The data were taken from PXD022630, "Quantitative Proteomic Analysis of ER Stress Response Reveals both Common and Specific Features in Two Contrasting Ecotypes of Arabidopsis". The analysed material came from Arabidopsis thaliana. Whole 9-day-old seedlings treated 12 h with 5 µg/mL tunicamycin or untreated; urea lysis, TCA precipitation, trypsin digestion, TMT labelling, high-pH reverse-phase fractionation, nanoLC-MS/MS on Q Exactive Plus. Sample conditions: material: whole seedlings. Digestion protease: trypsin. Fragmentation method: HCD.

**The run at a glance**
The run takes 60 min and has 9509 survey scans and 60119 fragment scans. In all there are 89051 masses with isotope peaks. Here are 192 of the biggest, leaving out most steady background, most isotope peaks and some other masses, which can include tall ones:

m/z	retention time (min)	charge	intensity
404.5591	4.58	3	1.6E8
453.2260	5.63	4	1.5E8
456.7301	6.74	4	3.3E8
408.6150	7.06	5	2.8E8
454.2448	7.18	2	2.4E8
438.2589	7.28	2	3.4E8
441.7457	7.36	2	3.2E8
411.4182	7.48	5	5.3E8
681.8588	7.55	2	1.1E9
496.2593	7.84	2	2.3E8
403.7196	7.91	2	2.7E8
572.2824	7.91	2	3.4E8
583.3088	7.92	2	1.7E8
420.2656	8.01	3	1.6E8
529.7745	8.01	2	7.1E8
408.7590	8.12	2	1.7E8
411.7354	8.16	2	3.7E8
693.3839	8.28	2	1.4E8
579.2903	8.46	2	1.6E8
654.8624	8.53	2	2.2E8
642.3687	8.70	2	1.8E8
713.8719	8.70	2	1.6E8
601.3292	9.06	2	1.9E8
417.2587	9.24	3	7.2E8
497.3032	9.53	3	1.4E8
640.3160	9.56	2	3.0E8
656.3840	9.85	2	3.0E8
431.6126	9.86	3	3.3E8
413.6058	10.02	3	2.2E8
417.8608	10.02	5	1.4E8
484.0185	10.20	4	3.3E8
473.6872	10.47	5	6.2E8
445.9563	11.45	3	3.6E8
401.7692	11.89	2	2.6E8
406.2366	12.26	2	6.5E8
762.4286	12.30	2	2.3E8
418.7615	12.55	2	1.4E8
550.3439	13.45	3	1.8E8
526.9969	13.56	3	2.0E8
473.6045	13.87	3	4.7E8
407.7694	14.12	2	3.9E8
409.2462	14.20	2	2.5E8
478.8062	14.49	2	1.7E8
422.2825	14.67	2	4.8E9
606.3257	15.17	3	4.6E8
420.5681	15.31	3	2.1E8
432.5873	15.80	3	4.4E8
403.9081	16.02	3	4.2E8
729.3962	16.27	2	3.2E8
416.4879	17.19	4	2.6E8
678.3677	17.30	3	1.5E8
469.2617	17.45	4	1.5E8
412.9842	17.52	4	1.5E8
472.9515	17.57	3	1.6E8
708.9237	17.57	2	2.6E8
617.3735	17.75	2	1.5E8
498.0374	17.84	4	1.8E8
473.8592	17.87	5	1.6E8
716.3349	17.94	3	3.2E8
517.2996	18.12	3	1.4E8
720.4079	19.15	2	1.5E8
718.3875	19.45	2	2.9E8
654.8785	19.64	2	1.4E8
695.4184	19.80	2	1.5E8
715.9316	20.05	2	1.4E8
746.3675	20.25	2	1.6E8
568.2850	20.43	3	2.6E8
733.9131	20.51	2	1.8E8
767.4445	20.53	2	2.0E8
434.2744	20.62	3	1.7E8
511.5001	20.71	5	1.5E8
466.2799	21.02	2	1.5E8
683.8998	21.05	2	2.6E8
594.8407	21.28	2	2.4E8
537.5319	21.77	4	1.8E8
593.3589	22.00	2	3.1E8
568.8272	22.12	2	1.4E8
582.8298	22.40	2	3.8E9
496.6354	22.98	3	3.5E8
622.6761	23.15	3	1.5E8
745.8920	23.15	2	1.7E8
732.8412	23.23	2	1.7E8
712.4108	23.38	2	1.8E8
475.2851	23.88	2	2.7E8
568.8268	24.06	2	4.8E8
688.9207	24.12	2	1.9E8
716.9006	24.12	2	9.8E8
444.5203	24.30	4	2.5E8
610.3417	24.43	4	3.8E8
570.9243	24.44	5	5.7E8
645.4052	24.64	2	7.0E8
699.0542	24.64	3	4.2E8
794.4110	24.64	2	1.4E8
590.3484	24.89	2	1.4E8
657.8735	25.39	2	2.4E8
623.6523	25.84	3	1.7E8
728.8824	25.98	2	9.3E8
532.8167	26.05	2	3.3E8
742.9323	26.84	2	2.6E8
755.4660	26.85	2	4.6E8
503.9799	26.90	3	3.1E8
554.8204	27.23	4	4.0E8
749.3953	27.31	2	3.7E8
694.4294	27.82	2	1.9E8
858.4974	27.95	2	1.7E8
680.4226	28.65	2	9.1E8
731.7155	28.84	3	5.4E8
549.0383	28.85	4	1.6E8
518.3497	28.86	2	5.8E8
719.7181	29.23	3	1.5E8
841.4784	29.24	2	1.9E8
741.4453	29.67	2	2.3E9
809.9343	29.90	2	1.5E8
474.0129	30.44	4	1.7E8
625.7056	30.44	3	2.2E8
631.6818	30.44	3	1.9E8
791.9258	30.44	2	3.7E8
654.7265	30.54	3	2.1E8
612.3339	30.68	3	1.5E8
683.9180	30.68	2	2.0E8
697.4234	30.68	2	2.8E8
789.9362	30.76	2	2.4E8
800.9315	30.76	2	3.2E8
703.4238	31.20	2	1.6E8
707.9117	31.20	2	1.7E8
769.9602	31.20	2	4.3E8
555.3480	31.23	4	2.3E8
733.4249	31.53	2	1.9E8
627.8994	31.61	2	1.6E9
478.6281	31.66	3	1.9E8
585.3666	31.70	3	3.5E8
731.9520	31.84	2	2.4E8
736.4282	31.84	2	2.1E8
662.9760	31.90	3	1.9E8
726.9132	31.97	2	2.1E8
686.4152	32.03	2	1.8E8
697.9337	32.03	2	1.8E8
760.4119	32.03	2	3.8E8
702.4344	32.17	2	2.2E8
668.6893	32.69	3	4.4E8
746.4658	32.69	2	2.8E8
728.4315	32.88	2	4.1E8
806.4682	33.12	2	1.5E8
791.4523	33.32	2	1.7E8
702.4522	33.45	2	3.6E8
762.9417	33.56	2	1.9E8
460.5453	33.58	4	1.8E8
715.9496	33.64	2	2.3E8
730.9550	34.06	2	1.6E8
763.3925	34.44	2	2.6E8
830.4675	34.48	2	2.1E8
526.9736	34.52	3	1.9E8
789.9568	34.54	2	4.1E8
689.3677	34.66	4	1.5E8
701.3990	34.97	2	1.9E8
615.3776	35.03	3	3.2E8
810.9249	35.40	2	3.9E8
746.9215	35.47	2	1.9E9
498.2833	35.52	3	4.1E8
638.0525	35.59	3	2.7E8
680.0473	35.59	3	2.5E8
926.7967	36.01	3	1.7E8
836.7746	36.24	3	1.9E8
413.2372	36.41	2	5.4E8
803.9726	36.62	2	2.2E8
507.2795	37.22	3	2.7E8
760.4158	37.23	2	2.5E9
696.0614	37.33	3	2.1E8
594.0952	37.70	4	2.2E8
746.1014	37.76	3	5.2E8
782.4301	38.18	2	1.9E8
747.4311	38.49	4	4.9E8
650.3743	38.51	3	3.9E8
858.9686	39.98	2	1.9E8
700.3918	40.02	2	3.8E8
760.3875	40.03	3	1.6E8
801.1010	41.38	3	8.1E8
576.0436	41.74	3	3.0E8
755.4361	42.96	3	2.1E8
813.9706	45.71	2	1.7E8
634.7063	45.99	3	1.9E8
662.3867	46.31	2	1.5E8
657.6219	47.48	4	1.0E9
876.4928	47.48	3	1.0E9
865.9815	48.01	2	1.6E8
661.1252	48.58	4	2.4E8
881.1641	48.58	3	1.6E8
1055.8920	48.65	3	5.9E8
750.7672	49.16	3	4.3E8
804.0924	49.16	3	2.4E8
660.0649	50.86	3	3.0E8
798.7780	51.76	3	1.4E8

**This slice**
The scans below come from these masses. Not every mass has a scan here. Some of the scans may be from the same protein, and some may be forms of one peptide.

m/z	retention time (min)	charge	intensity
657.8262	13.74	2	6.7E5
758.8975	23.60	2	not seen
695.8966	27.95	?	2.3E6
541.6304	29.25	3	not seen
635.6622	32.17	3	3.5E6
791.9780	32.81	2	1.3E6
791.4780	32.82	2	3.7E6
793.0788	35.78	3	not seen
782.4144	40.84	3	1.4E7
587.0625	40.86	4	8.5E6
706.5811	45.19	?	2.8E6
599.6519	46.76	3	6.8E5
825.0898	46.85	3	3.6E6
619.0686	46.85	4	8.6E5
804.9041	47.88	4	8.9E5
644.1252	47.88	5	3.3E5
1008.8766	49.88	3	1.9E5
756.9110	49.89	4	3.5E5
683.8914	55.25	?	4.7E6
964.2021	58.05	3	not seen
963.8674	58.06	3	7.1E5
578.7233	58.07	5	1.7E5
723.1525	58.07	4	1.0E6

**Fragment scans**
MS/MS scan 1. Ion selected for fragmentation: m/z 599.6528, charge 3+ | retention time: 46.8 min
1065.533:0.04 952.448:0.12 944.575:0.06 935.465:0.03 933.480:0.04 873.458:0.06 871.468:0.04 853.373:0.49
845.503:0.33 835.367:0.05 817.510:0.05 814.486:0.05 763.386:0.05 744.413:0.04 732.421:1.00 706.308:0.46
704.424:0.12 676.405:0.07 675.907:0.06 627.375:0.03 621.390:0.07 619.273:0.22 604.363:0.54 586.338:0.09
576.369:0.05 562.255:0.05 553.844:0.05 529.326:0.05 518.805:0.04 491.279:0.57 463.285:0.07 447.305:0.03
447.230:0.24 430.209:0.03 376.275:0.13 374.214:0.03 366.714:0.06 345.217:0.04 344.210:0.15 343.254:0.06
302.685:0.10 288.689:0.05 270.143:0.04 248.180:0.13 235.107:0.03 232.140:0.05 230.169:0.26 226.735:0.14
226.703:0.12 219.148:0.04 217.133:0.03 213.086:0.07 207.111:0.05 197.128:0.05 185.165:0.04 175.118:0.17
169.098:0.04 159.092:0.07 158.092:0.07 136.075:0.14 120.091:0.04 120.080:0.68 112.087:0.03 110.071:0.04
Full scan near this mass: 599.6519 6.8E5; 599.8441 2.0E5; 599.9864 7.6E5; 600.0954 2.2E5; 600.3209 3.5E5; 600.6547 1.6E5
Labelled peaks: 175.118 (y1 +R); 232.140 (y2 +G); 447.230 (y4 +NT); 562.255 (y5 +D); 619.273 (y6 +G); 706.308 (y7 +S); 853.373 (y8 +F); 952.448 (y9 +V); 1065.533 (y10 +L); 344.210 (b1 +(+229.16)-N); 491.279 (b2 +F); 604.363 (b3 +L); 732.421 (b4 +Q); 845.503 (b5 +L); 944.575 (b6 +V); 158.092 (y1-NH3); 430.209 (y4-NH3); 835.367 (y8-H2O); 463.285 (a2); 576.369 (a3); 704.424 (a4); 817.510 (a5); 207.111 (FS-CO internal); 235.107 (FS internal); 112.087 (immonium R-NH3); 120.080 (immonium F); 230.169 (whole tag); 345.217 (b1+i)
ID: (+229.16)-NFLQLVFSGDNTGR [firm, 99%]
Protein: Replication factor C subunit 1 (AT9943_LOCUS19747, A0A7G2FCM3)

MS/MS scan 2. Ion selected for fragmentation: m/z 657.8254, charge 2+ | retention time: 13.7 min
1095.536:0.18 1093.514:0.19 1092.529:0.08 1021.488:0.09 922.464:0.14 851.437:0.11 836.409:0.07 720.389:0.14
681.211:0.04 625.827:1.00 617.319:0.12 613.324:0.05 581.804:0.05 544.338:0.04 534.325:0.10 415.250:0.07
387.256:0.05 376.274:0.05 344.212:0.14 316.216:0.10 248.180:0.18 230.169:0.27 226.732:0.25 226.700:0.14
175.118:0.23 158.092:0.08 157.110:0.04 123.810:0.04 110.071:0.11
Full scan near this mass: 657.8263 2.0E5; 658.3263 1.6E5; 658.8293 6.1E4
Labelled peaks: 175.118 (y1 +R); 344.212 (b1 +(+229.16)-N); 415.250 (b2 +A); 720.389 (b5 +FGT); 851.437 (b6 +M); 922.464 (b7 +A); 157.110 (y1-H2O); 158.092 (y1-NH3); 836.409 (y8-CH4SO); 316.216 (a1); 387.256 (a2); 534.325 (a3); 625.827 (p-CH4SO(2+)); 230.169 (whole tag)
ID: (+229.16)-NAFGTMAM(+15.99)AR [good, 85%]; else (+229.16)-NAFGTM(+15.99)AMAR [speculative, 15%]
Too few site-determining ions to place the modification firmly.
Protein: Peptidyl-prolyl cis-trans isomerase CYP38, chloroplastic (CYP38, Q9SSA5)

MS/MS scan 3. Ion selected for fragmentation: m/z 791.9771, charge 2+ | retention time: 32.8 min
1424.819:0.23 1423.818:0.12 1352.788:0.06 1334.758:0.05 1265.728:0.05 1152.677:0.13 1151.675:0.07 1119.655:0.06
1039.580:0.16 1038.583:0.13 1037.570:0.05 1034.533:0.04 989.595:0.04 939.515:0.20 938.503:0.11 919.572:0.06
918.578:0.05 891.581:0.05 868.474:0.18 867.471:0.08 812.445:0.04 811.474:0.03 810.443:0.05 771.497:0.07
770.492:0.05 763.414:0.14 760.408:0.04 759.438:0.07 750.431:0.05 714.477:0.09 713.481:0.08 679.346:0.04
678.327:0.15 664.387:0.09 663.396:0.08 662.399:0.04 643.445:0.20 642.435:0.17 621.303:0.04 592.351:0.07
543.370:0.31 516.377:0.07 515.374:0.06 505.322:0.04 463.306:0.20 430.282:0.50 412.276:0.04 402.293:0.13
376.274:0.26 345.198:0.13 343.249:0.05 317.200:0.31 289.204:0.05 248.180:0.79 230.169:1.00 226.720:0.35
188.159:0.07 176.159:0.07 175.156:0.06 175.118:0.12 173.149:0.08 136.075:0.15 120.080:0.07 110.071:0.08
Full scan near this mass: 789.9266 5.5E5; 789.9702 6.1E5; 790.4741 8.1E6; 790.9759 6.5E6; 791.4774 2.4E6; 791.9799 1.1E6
Labelled peaks: 376.274 (y1 +K(+229.16)); 463.306 (y2 +S); 592.351 (y3 +E); 663.396 (y4 +A); 810.443 (y5 +F); 867.471 (y6 +G); 938.503 (y7 +A); 1037.570 (y8 +V); 317.200 (b1 +(+229.16)-S); 430.282 (b2 +I); 543.370 (b3 +I); 642.435 (b4 +V); 713.481 (b5 +A); 770.492 (b6 +G); 412.276 (b2-H2O); 289.204 (a1); 402.293 (a2); 515.374 (a3); 120.080 (immonium F); 230.169 (whole tag); 516.377 (a3+i); 643.445 (b4+i); 714.477 (b5+i); 771.497 (b6+i); 868.474 (y6+i); 939.515 (y7+i); 1038.583 (y8+i); 1039.580 (y8+2i)
ID: (+229.16)-SIIVAGFAESK(+229.16) with an M+3 precursor [firm, 99%]
Protein: Peptidyl-prolyl cis-trans isomerase CYP38, chloroplastic (CYP38, Q9SSA5)

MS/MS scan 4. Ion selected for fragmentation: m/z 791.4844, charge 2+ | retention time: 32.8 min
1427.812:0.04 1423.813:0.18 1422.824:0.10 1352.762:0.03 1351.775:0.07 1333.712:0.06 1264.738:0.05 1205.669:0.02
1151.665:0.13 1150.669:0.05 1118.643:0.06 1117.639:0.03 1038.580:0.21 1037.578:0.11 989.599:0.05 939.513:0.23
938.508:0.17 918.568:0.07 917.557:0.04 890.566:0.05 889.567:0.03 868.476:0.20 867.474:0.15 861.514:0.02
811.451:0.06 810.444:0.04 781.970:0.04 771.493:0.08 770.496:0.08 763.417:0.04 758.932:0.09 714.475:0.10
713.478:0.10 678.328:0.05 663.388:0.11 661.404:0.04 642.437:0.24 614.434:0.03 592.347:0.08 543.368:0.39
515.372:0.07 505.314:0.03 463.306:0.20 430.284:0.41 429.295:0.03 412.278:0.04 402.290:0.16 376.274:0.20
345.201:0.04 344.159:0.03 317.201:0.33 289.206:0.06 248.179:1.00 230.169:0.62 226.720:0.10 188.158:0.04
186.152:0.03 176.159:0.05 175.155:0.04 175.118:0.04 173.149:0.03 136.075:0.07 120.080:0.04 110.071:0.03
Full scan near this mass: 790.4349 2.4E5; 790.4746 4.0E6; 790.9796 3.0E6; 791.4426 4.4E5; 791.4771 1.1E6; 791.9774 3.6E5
Labelled peaks: 376.274 (y1 +K(+229.16)); 463.306 (y2 +S); 592.347 (y3 +E); 663.388 (y4 +A); 810.444 (y5 +F); 867.474 (y6 +G); 938.508 (y7 +A); 1037.578 (y8 +V); 1150.669 (y9 +I); 317.201 (b1 +(+229.16)-S); 430.284 (b2 +I); 543.368 (b3 +I); 642.437 (b4 +V); 713.478 (b5 +A); 770.496 (b6 +G); 917.557 (b7 +F); 1117.639 (b9 +AE); 412.278 (b2-H2O); 289.206 (a1); 402.290 (a2); 515.372 (a3); 614.434 (a4); 889.567 (a7); 120.080 (immonium F); 230.169 (whole tag); 714.475 (b5+i); 771.493 (b6+i); 811.451 (y5+i); 868.476 (y6+i); 890.566 (a7+i); 918.568 (b7+i); 939.513 (y7+i); 1038.580 (y8+i); 1118.643 (b9+i); 1151.665 (y9+i)
ID: (+229.16)-SIIVAGFAESK(+229.16) with an M+2 precursor [good, 90%]
Protein: Peptidyl-prolyl cis-trans isomerase CYP38, chloroplastic (CYP38, Q9SSA5)

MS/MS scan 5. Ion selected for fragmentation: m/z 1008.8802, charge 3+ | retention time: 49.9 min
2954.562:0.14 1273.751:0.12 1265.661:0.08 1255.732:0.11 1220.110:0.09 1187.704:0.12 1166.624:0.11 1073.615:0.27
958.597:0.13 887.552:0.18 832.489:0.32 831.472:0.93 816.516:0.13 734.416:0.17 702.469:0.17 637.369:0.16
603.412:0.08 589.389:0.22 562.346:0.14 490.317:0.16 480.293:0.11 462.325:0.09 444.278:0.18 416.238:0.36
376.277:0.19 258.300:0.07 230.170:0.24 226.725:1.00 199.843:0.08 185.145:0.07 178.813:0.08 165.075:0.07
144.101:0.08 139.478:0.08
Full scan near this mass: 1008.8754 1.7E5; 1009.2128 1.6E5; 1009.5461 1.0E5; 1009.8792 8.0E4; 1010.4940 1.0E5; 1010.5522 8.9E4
Labelled peaks: 376.277 (y1 +K(+229.16)); 637.369 (y4 +SSS); 734.416 (y5 +P); 831.472 (y6 +P); 416.238 (y6(2+)); 1166.624 (y9 +SFT); 1265.661 (y10 +V); 490.317 (b2 +(+229.16)-FI); 589.389 (b3 +V); 702.469 (b4 +L); 816.516 (b5 +N); 887.552 (b6 +A); 958.597 (b7 +A); 1073.615 (b8 +D); 1273.751 (b10 +LS); 1255.732 (b10-H2O); 462.325 (a2); 230.170 (whole tag); 832.489 (y6+i)
ID: (+229.16)-FIVLNAADLSVNDASVSFTPPSSSK(+229.16) [firm, 99%]
Protein: Aminopeptidase M1 (APM1, Q8VZH2)

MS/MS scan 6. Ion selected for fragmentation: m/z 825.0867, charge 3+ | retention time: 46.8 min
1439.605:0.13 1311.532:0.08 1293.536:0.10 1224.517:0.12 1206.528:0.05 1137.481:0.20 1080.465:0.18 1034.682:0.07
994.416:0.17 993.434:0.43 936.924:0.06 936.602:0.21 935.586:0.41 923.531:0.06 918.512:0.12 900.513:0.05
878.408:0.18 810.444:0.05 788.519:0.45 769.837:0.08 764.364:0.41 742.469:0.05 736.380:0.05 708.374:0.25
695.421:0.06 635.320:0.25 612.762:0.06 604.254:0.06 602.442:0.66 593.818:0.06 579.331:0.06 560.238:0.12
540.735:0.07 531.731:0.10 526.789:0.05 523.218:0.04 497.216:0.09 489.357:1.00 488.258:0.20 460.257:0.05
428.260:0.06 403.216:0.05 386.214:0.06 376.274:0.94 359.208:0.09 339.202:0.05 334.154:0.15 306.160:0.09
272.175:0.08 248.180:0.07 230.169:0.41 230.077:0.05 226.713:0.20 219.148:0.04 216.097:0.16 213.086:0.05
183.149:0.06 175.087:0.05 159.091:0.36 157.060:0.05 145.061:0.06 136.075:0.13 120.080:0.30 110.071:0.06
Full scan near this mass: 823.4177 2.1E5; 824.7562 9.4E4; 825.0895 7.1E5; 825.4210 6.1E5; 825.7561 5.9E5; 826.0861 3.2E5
Labelled peaks: 376.274 (y1 +K(+229.16)); 489.357 (y2 +L); 602.442 (y3 +L); 788.519 (y4 +W); 935.586 (y5 +F); 359.208 (b1 +(+229.16)-E); 488.258 (b2 +E); 635.320 (b3 +F); 764.364 (b4 +E); 878.408 (b5 +N); 993.434 (b6 +D); 1080.465 (b7 +S); 1137.481 (b8 +G); 1224.517 (b9 +S); 1439.605 (b11 +SQ); 1293.536 (b10-H2O); 460.257 (a2); 145.061 (SG internal); 216.097 (SQ internal); 230.077 (ND internal); 306.160 (FW-CO internal); 334.154 (FW internal); 120.080 (immonium F); 159.091 (immonium W); 230.169 (whole tag); 936.602 (y5+i)
ID: (+229.16)-EEFENDSGSSQVFWLLK(+229.16) [firm, 99%]
Protein: Peptidyl-prolyl cis-trans isomerase CYP38, chloroplastic (CYP38, Q9SSA5)

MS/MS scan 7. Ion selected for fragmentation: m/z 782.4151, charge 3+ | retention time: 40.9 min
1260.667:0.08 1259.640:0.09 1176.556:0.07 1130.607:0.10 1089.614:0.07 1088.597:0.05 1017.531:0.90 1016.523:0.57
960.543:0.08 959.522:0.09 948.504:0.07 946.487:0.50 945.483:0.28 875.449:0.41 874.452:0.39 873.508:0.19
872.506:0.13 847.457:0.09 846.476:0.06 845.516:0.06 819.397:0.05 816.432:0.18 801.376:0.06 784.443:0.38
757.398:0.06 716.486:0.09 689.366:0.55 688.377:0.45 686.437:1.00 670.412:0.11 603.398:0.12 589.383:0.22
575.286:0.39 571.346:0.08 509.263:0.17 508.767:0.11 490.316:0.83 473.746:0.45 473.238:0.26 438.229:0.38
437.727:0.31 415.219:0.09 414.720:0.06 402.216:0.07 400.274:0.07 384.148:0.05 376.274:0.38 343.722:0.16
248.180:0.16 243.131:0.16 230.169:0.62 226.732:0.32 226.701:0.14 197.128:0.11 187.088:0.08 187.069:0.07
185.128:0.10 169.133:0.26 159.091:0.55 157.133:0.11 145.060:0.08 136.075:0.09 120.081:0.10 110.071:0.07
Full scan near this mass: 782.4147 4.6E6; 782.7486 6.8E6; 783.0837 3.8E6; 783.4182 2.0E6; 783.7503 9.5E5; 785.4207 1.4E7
Labelled peaks: 376.274 (y1 +K(+229.16)); 490.316 (y2 +N); 589.383 (y3 +V); 686.437 (y4 +P); 343.722 (y4(2+)); 872.506 (y6 +GE); 959.522 (y7 +S); 575.286 (b3 +(+229.16)-TED); 688.377 (b4 +L); 874.452 (b5 +W); 945.483 (b6 +A); 1016.523 (b7 +A); 159.091 (immonium W); 230.169 (whole tag); 875.449 (b5+i)
ID: (+229.16)-TEDLWAALEAGSGEPVNK(+229.16) [firm, 98%]
Protein: Aminopeptidase M1 (APM1, Q8VZH2)

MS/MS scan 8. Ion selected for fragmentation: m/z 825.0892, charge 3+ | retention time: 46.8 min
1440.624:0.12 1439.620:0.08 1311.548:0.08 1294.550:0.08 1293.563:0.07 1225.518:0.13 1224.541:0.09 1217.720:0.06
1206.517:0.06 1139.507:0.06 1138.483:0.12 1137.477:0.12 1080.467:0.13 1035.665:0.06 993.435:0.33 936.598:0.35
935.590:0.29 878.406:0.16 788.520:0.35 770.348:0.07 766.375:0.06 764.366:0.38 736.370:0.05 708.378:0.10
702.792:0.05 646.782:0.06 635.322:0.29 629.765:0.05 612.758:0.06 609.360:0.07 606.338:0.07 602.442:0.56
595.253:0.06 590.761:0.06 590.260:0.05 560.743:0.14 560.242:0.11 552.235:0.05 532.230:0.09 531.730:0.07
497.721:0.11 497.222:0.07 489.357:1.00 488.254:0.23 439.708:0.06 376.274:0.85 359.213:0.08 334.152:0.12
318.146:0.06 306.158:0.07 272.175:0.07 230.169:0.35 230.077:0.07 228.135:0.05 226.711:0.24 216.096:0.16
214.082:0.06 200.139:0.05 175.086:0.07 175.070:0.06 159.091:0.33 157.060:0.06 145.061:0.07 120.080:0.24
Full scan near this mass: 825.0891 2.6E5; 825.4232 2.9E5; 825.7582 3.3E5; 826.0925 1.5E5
The same precursor as scan 6 and at about the same time. Recurring here: that scan's b7, b8, b11, y1, y2, y3, y4 and y5.
Labelled peaks: 376.274 (y1 +K(+229.16)); 489.357 (y2 +L); 602.442 (y3 +L); 788.520 (y4 +W); 935.590 (y5 +F); 359.213 (b1 +(+229.16)-E); 488.254 (b2 +E); 635.322 (b3 +F); 764.366 (b4 +E); 878.406 (b5 +N); 993.435 (b6 +D); 1080.467 (b7 +S); 1137.477 (b8 +G); 1311.548 (b10 +SS); 1439.620 (b11 +Q); 1206.517 (b9-H2O); 736.370 (a4); 145.061 (SG internal); 157.060 (SS-H2O internal); 175.070 (SS internal); 200.139 (QV-CO internal); 216.096 (SQ internal); 228.135 (QV internal); 230.077 (ND internal); 306.158 (FW-CO internal); 334.152 (FW internal); 120.080 (immonium F); 159.091 (immonium W); 230.169 (whole tag); 1138.483 (b8+i); 1440.624 (b11+i)
ID: (+229.16)-EEFENDSGSSQVFWLLK(+229.16) [firm, 99%]
Protein: Peptidyl-prolyl cis-trans isomerase CYP38, chloroplastic (CYP38, Q9SSA5)

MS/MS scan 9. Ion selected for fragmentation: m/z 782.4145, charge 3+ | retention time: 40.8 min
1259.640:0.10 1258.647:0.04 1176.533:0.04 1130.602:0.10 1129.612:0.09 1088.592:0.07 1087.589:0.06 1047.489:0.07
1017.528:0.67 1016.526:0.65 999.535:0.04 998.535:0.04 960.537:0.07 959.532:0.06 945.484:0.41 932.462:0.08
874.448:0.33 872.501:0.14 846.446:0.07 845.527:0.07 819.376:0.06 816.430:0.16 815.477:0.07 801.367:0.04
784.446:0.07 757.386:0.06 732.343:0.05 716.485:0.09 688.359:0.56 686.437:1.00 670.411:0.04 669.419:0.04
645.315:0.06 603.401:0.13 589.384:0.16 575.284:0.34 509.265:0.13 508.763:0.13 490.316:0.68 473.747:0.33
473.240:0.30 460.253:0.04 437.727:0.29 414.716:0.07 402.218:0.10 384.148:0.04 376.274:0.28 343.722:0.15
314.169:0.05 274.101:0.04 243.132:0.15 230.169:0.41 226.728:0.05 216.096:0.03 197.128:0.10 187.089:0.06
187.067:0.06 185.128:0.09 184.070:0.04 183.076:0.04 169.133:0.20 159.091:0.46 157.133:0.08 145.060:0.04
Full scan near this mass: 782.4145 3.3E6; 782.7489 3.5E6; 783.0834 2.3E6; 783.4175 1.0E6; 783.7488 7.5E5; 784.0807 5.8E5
The same precursor as scan 7 and at about the same time. Shared peaks include that scan's b7, y1, y2, y3, y4, y4(2+), y6 and y7.
Labelled peaks: 376.274 (y1 +K(+229.16)); 490.316 (y2 +N); 589.384 (y3 +V); 686.437 (y4 +P); 343.722 (y4(2+)); 815.477 (y5 +E); 872.501 (y6 +G); 959.532 (y7 +S); 1087.589 (y9 +AG); 460.253 (b2 +(+229.16)-TE); 575.284 (b3 +D); 874.448 (b5 +LW); 945.484 (b6 +A); 1016.526 (b7 +A); 1129.612 (b8 +L); 1258.647 (b9 +E); 999.535 (y8-NH3); 846.446 (a5); 145.060 (GS internal); 157.133 (AL-CO internal); 169.133 (PV-CO internal); 185.128 (AL internal); 187.067 (GE internal); 197.128 (PV internal); 216.096 (AGS internal); 243.132 (LE internal); 274.101 (SGE internal); 314.169 (ALE internal); 159.091 (immonium W); 230.169 (whole tag); 960.537 (y7+i); 1017.528 (b7+i); 1088.592 (y9+i); 1130.602 (b8+i)
ID: (+229.16)-TEDLWAALEAGSGEPVNK(+229.16) [good, 95%]
Protein: Aminopeptidase M1 (APM1, Q8VZH2)

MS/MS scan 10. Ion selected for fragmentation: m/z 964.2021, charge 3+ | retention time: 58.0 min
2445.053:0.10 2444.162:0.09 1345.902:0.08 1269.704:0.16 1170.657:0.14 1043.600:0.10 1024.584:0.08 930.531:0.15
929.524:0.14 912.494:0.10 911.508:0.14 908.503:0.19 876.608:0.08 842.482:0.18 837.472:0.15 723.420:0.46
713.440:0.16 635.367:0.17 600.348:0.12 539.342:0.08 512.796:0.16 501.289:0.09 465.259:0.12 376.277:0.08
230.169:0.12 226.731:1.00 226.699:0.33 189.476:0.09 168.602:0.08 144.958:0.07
Labelled peaks: 376.277 (y1 +K(+229.16)); 539.342 (y2 +Y); 723.420 (y4 +PS); 837.472 (y5 +N); 908.503 (y6 +A); 1024.584 (y17(2+)); 501.289 (b3 +(+229.16)-VGD); 600.348 (b4 +V); 713.440 (b5 +I); 842.482 (b6 +E); 929.524 (b7 +S); 1170.657 (b9 +IQ); 1269.704 (b10 +V); 911.508 (b7-H2O); 230.169 (whole tag); 930.531 (b7+i)
ID: (+229.16)-VGDVIESIQVVSGLENLANPSYK(+229.16) with an M+1 precursor [good, 95%]
Protein: Peptidyl-prolyl cis-trans isomerase CYP38, chloroplastic (CYP38, Q9SSA5)

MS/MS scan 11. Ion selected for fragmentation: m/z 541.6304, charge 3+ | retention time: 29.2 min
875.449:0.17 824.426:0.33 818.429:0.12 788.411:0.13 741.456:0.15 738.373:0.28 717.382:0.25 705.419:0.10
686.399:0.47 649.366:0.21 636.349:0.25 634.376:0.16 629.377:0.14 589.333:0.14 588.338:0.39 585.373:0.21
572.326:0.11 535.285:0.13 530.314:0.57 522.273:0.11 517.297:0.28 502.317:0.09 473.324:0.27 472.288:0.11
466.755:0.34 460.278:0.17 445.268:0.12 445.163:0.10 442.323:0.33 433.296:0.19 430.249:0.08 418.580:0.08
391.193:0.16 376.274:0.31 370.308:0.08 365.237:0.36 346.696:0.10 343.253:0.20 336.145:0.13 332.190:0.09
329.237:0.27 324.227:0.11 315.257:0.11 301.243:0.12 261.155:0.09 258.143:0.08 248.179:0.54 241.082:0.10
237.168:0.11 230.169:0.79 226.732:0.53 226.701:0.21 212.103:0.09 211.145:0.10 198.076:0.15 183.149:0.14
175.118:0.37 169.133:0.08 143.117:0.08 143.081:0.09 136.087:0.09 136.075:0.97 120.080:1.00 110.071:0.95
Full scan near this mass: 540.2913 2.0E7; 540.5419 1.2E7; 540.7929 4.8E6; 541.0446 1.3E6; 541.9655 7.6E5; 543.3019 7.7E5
Labelled peaks: 175.118 (y1 +R); 649.366 (y5); 329.237 (b1 +(+229.16)-V); 460.278 (b2 +M); 517.297 (b3 +G); 588.338 (b4 +A); 717.382 (b5 +E); 818.429 (b6 +T); 875.449 (b7 +G); 472.288 (y4-CH4SO); 585.373 (y5-CH4SO); 741.456 (y7-CH4SO); 301.243 (a1); 230.169 (whole tag); 589.333 (b4+i)
ID: (+229.16)-VMGAETGVITM(+15.99)LR [good, 85%]; else (+229.16)-VMGAETGVLTM(+15.99)LR [speculative, 10%]
The I/L forms fit the peaks equally well.
Protein: Jacalin-related lectin 41 (JAL41, Q9FGC5) (or a close relative)

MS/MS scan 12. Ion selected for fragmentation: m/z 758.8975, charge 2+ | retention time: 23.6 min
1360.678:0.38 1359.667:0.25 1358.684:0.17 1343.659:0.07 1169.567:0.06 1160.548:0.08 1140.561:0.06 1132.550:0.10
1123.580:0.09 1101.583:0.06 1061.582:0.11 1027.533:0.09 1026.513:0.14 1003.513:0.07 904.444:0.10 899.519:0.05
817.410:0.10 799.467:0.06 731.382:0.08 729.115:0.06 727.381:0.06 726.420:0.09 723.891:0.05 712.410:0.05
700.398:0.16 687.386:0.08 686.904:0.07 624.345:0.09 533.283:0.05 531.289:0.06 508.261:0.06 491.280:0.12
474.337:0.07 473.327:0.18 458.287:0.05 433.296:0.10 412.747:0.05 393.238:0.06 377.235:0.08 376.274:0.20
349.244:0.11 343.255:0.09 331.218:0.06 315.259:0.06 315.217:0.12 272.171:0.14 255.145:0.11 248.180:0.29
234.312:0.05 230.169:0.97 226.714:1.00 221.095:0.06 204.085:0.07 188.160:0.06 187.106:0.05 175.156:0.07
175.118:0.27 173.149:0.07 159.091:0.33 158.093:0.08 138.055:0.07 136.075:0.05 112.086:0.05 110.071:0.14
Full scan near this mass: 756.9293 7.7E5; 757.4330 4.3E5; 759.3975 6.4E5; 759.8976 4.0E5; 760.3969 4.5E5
Labelled peaks: 175.118 (y1 +R); 272.171 (y2 +P); 700.398 (y6); 1026.513 (y9 +PND); 1140.561 (y10 +N); 377.235 (b1 +(+229.16)-F); 491.280 (b2 +N); 817.410 (b5 +PND); 904.444 (b6 +S); 1003.513 (b7 +V); 1132.550 (b8 +E); 158.093 (y1-NH3); 255.145 (y2-NH3); 349.244 (a1); 112.086 (immonium R-NH3); 230.169 (whole tag); 1027.533 (y9+i)
ID: (+229.16)-FNPNDSVEIPR [firm, 99%]
Protein: Probable sugar phosphate/phosphate translocator At3g17430 (At3g17430, Q9LRP2)

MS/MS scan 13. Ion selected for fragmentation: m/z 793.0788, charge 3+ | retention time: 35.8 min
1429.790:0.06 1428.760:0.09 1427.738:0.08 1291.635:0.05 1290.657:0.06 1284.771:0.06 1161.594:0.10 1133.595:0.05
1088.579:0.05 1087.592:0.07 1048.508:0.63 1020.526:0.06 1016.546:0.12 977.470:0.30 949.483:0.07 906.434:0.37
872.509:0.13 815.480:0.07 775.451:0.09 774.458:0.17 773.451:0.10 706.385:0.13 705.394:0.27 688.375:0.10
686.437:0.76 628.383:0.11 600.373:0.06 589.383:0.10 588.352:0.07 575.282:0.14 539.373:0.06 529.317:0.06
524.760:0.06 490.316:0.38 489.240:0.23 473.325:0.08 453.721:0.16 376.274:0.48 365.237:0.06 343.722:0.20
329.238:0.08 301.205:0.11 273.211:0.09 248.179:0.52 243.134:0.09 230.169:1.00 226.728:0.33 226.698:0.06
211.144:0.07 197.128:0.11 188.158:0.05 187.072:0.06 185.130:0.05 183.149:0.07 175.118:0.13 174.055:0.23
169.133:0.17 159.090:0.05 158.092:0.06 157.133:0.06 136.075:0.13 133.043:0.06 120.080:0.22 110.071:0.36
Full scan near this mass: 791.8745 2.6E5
Relative to scan 7, this peptide measures about 31.99 Da heavier. The peaks in common include scan 7's b3, b4, y1, y2, y3, y4, y4(2+) and y6. Moved by the same mass: scan 7's b5 to 906.434, b6 to 977.470, b7 to 1048.508.
Labelled peaks: 376.274 (y1 +K(+229.16)); 490.316 (y2 +N); 589.383 (y3 +V); 686.437 (y4 +P); 343.722 (y4(2+)); 815.480 (y5 +E); 872.509 (y6 +G); 1016.546 (y8 +GS); 1087.592 (y9 +A); 575.282 (b3 +(+229.16)-TED); 688.375 (b4 +L); 906.434 (b5 +W(+31.99)); 977.470 (b6 +A); 1048.508 (b7 +A); 1161.594 (b8 +L); 949.483 (a6); 1020.526 (a7); 1133.595 (a8); 159.090 (immonium W); 230.169 (whole tag); 1088.579 (y9+i)
ID: (+229.16)-TEDLW(+31.99)AALEAGSGEPVNK(+229.16) [good, 90%]
Protein: Aminopeptidase M1 (APM1, Q8VZH2)

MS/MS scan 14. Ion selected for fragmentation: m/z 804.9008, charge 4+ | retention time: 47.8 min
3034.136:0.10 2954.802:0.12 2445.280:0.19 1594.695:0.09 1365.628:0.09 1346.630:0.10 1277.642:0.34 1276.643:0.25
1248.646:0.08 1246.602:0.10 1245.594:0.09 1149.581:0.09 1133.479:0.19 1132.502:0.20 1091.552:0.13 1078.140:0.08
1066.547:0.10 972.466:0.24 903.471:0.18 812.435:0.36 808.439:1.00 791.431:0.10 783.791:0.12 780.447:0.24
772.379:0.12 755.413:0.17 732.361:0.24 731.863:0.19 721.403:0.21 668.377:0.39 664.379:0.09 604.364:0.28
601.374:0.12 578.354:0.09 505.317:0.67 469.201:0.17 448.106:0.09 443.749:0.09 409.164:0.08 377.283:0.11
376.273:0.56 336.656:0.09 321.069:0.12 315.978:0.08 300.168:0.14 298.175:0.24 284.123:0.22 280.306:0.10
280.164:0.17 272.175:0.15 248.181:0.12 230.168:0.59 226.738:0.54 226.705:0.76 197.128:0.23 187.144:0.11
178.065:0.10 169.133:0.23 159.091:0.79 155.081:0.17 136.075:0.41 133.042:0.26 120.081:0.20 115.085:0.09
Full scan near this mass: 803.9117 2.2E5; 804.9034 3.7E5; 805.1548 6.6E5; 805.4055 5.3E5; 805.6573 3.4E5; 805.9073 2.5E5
Labelled peaks: 376.273 (y1 +K(+229.16)); 505.317 (y2 +E); 668.377 (y3 +Y); 755.413 (y4 +S); 812.435 (y5 +G); 972.466 (y6 +C(+57.02)); 1132.502 (y7 +C(+57.02)); 1245.594 (y8 +L); 1346.630 (y9 +T); 1248.646 (y20(2+)); 664.379 (b4); 721.403 (b5 +G); 808.439 (b6 +S); 1091.552 (b9 +PGE); 1276.643 (b11 +GQ); 780.447 (a6); 155.081 (PG internal); 169.133 (VP-CO internal); 197.128 (VP internal); 272.175 (WI-CO internal); 280.164 (PVT-H2O internal); 284.123 (PGE internal); 298.175 (PVT internal); 300.168 (WI internal); 321.069 (C(+57.02)C(+57.02) internal); 469.201 (PGEGQ internal); 120.081 (immonium F); 133.042 (immonium C(cam)); 136.075 (immonium Y); 159.091 (immonium W); 230.168 (whole tag); 377.283 (y1+i); 1246.602 (y8+i); 1277.642 (b11+i)
ID: (+229.16)-FLSSGSPGEGQWIVPVTLC(+57.02)C(+57.02)GSYEK(+229.16) [good, 90%]
Protein: Aminopeptidase M1 (APM1, Q8VZH2)

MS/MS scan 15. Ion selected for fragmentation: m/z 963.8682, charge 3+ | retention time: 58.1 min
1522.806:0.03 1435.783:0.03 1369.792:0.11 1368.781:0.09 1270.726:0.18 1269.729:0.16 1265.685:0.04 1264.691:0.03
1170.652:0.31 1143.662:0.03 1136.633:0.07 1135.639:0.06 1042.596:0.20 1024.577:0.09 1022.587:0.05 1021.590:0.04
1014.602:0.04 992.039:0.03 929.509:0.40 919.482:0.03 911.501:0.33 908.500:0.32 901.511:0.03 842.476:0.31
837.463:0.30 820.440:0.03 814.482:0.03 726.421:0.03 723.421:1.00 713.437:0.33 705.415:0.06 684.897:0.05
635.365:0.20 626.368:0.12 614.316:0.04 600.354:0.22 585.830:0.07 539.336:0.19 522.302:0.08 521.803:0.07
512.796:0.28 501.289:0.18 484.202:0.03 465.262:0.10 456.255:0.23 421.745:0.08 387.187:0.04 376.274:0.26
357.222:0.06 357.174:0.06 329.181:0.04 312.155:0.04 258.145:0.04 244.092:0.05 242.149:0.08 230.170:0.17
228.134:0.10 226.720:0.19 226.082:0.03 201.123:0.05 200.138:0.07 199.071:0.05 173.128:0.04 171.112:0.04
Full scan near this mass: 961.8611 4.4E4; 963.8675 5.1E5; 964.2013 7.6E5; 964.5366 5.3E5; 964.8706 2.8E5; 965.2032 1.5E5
Labelled peaks: 376.274 (y1 +K(+229.16)); 539.336 (y2 +Y); 626.368 (y3 +S); 723.421 (y4 +P); 837.463 (y5 +N); 908.500 (y6 +A); 1021.590 (y7 +L); 501.289 (b3 +(+229.16)-VGD); 600.354 (b4 +V); 713.437 (b5 +I); 842.476 (b6 +E); 929.509 (b7 +S); 1042.596 (b8 +I); 1170.652 (b9 +Q); 1269.729 (b10 +V); 1368.781 (b11 +V); 705.415 (y4-H2O); 820.440 (y5-NH3); 911.501 (b7-H2O); 814.482 (a6); 901.511 (a7); 1014.602 (a8); 171.112 (GL internal); 173.128 (SI-CO internal); 200.138 (QV-CO internal); 201.123 (SI internal); 226.082 (EN-H2O internal); 228.134 (QV internal); 242.149 (IQ internal); 244.092 (EN internal); 258.145 (SGL internal); 329.181 (SIQ internal); 357.174 (LEN internal); 387.187 (SGLE internal); 230.170 (whole tag); 1022.587 (y7+i); 1270.726 (b10+i); 1369.792 (b11+i)
ID: (+229.16)-VGDVIESIQVVSGLENLANPSYK(+229.16) [firm, 99%]
Protein: Peptidyl-prolyl cis-trans isomerase CYP38, chloroplastic (CYP38, Q9SSA5)

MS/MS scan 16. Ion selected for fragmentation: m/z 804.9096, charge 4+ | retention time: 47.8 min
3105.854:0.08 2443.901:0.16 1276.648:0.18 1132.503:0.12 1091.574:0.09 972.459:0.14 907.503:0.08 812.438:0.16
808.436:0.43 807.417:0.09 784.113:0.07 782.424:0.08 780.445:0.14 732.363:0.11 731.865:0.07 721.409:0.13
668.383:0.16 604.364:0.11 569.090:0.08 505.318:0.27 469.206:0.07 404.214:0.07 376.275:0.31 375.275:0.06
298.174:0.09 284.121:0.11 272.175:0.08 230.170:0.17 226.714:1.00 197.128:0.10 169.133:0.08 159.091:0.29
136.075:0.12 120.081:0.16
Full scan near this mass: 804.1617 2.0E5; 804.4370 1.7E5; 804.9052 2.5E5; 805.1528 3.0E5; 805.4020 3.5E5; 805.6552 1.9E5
Same precursor as scan 14 and at about the same time. The peaks in common include scan 14's b9, b11, y1, y2, y3, y5, y6 and y7.
Labelled peaks: 376.275 (y1 +K(+229.16)); 505.318 (y2 +E); 668.383 (y3 +Y); 812.438 (y5 +GS); 972.459 (y6 +C(+57.02)); 1132.503 (y7 +C(+57.02)); 721.409 (b5); 808.436 (b6 +S); 1091.574 (b9 +PGE); 1276.648 (b11 +GQ); 780.445 (a6); 169.133 (VP-CO internal); 197.128 (VP internal); 284.121 (PGE internal); 298.174 (PVT internal); 469.206 (PGEGQ internal); 120.081 (immonium F); 136.075 (immonium Y); 159.091 (immonium W); 230.170 (whole tag)
ID: (+229.16)-FLSSGSPGEGQWIVPVTLC(+57.02)C(+57.02)GSYEK(+229.16) [good, 90%]
Protein: Aminopeptidase M1 (APM1, Q8VZH2)

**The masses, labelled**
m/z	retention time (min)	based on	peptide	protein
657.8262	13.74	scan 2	(+229.16)-NAFGTMAM(+15.99)AR (site uncertain)	CYP38
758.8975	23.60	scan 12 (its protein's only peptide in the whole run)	(+229.16)-FNPNDSVEIPR	At3g17430 (rests on one peptide)
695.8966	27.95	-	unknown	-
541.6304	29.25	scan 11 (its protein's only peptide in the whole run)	(+229.16)-VMGAETGVITM(+15.99)LR	JAL41 (or a close relative) (rests on one peptide)
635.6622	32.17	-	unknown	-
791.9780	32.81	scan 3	(+229.16)-SIIVAGFAESK(+229.16) with an M+3 precursor	CYP38
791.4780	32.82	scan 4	(+229.16)-SIIVAGFAESK(+229.16) with an M+2 precursor	CYP38
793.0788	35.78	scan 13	(+229.16)-TEDLW(+31.99)AALEAGSGEPVNK(+229.16)	APM1
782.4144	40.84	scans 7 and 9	(+229.16)-TEDLWAALEAGSGEPVNK(+229.16)	APM1
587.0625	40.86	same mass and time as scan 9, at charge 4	(+229.16)-TEDLWAALEAGSGEPVNK(+229.16)	APM1
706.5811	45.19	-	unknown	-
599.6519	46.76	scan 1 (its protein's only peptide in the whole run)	(+229.16)-NFLQLVFSGDNTGR	Replication factor C subunit 1 (A0A7G2FCM3) (rests on one peptide)
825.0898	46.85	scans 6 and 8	(+229.16)-EEFENDSGSSQVFWLLK(+229.16)	CYP38
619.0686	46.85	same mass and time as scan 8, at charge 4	(+229.16)-EEFENDSGSSQVFWLLK(+229.16)	CYP38
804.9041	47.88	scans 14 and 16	(+229.16)-FLSSGSPGEGQWIVPVTLC(+57.02)C(+57.02)GSYEK(+229.16)	APM1
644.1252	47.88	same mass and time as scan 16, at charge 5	(+229.16)-FLSSGSPGEGQWIVPVTLC(+57.02)C(+57.02)GSYEK(+229.16)	APM1
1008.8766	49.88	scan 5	(+229.16)-FIVLNAADLSVNDASVSFTPPSSSK(+229.16)	APM1
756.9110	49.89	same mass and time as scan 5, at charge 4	(+229.16)-FIVLNAADLSVNDASVSFTPPSSSK(+229.16)	APM1
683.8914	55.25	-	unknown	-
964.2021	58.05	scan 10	(+229.16)-VGDVIESIQVVSGLENLANPSYK(+229.16) with an M+1 precursor	CYP38
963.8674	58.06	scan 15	(+229.16)-VGDVIESIQVVSGLENLANPSYK(+229.16)	CYP38
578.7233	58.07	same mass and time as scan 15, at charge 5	(+229.16)-VGDVIESIQVVSGLENLANPSYK(+229.16)	CYP38
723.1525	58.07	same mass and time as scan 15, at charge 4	(+229.16)-VGDVIESIQVVSGLENLANPSYK(+229.16)	CYP38

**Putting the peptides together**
- Scans 2, 3, 4, 6, 8, 10 and 15: 4 peptides of Peptidyl-prolyl cis-trans isomerase CYP38, chloroplastic (CYP38, Q9SSA5). These scans cover residues 159-169, 352-378 and 412-434 of its 437 residues.
- Scans 5, 7, 9, 13, 14 and 16: 3 peptides of Aminopeptidase M1 (APM1, Q8VZH2). These scans cover residues 48-72, 429-446 and 476-500 of its 879 residues.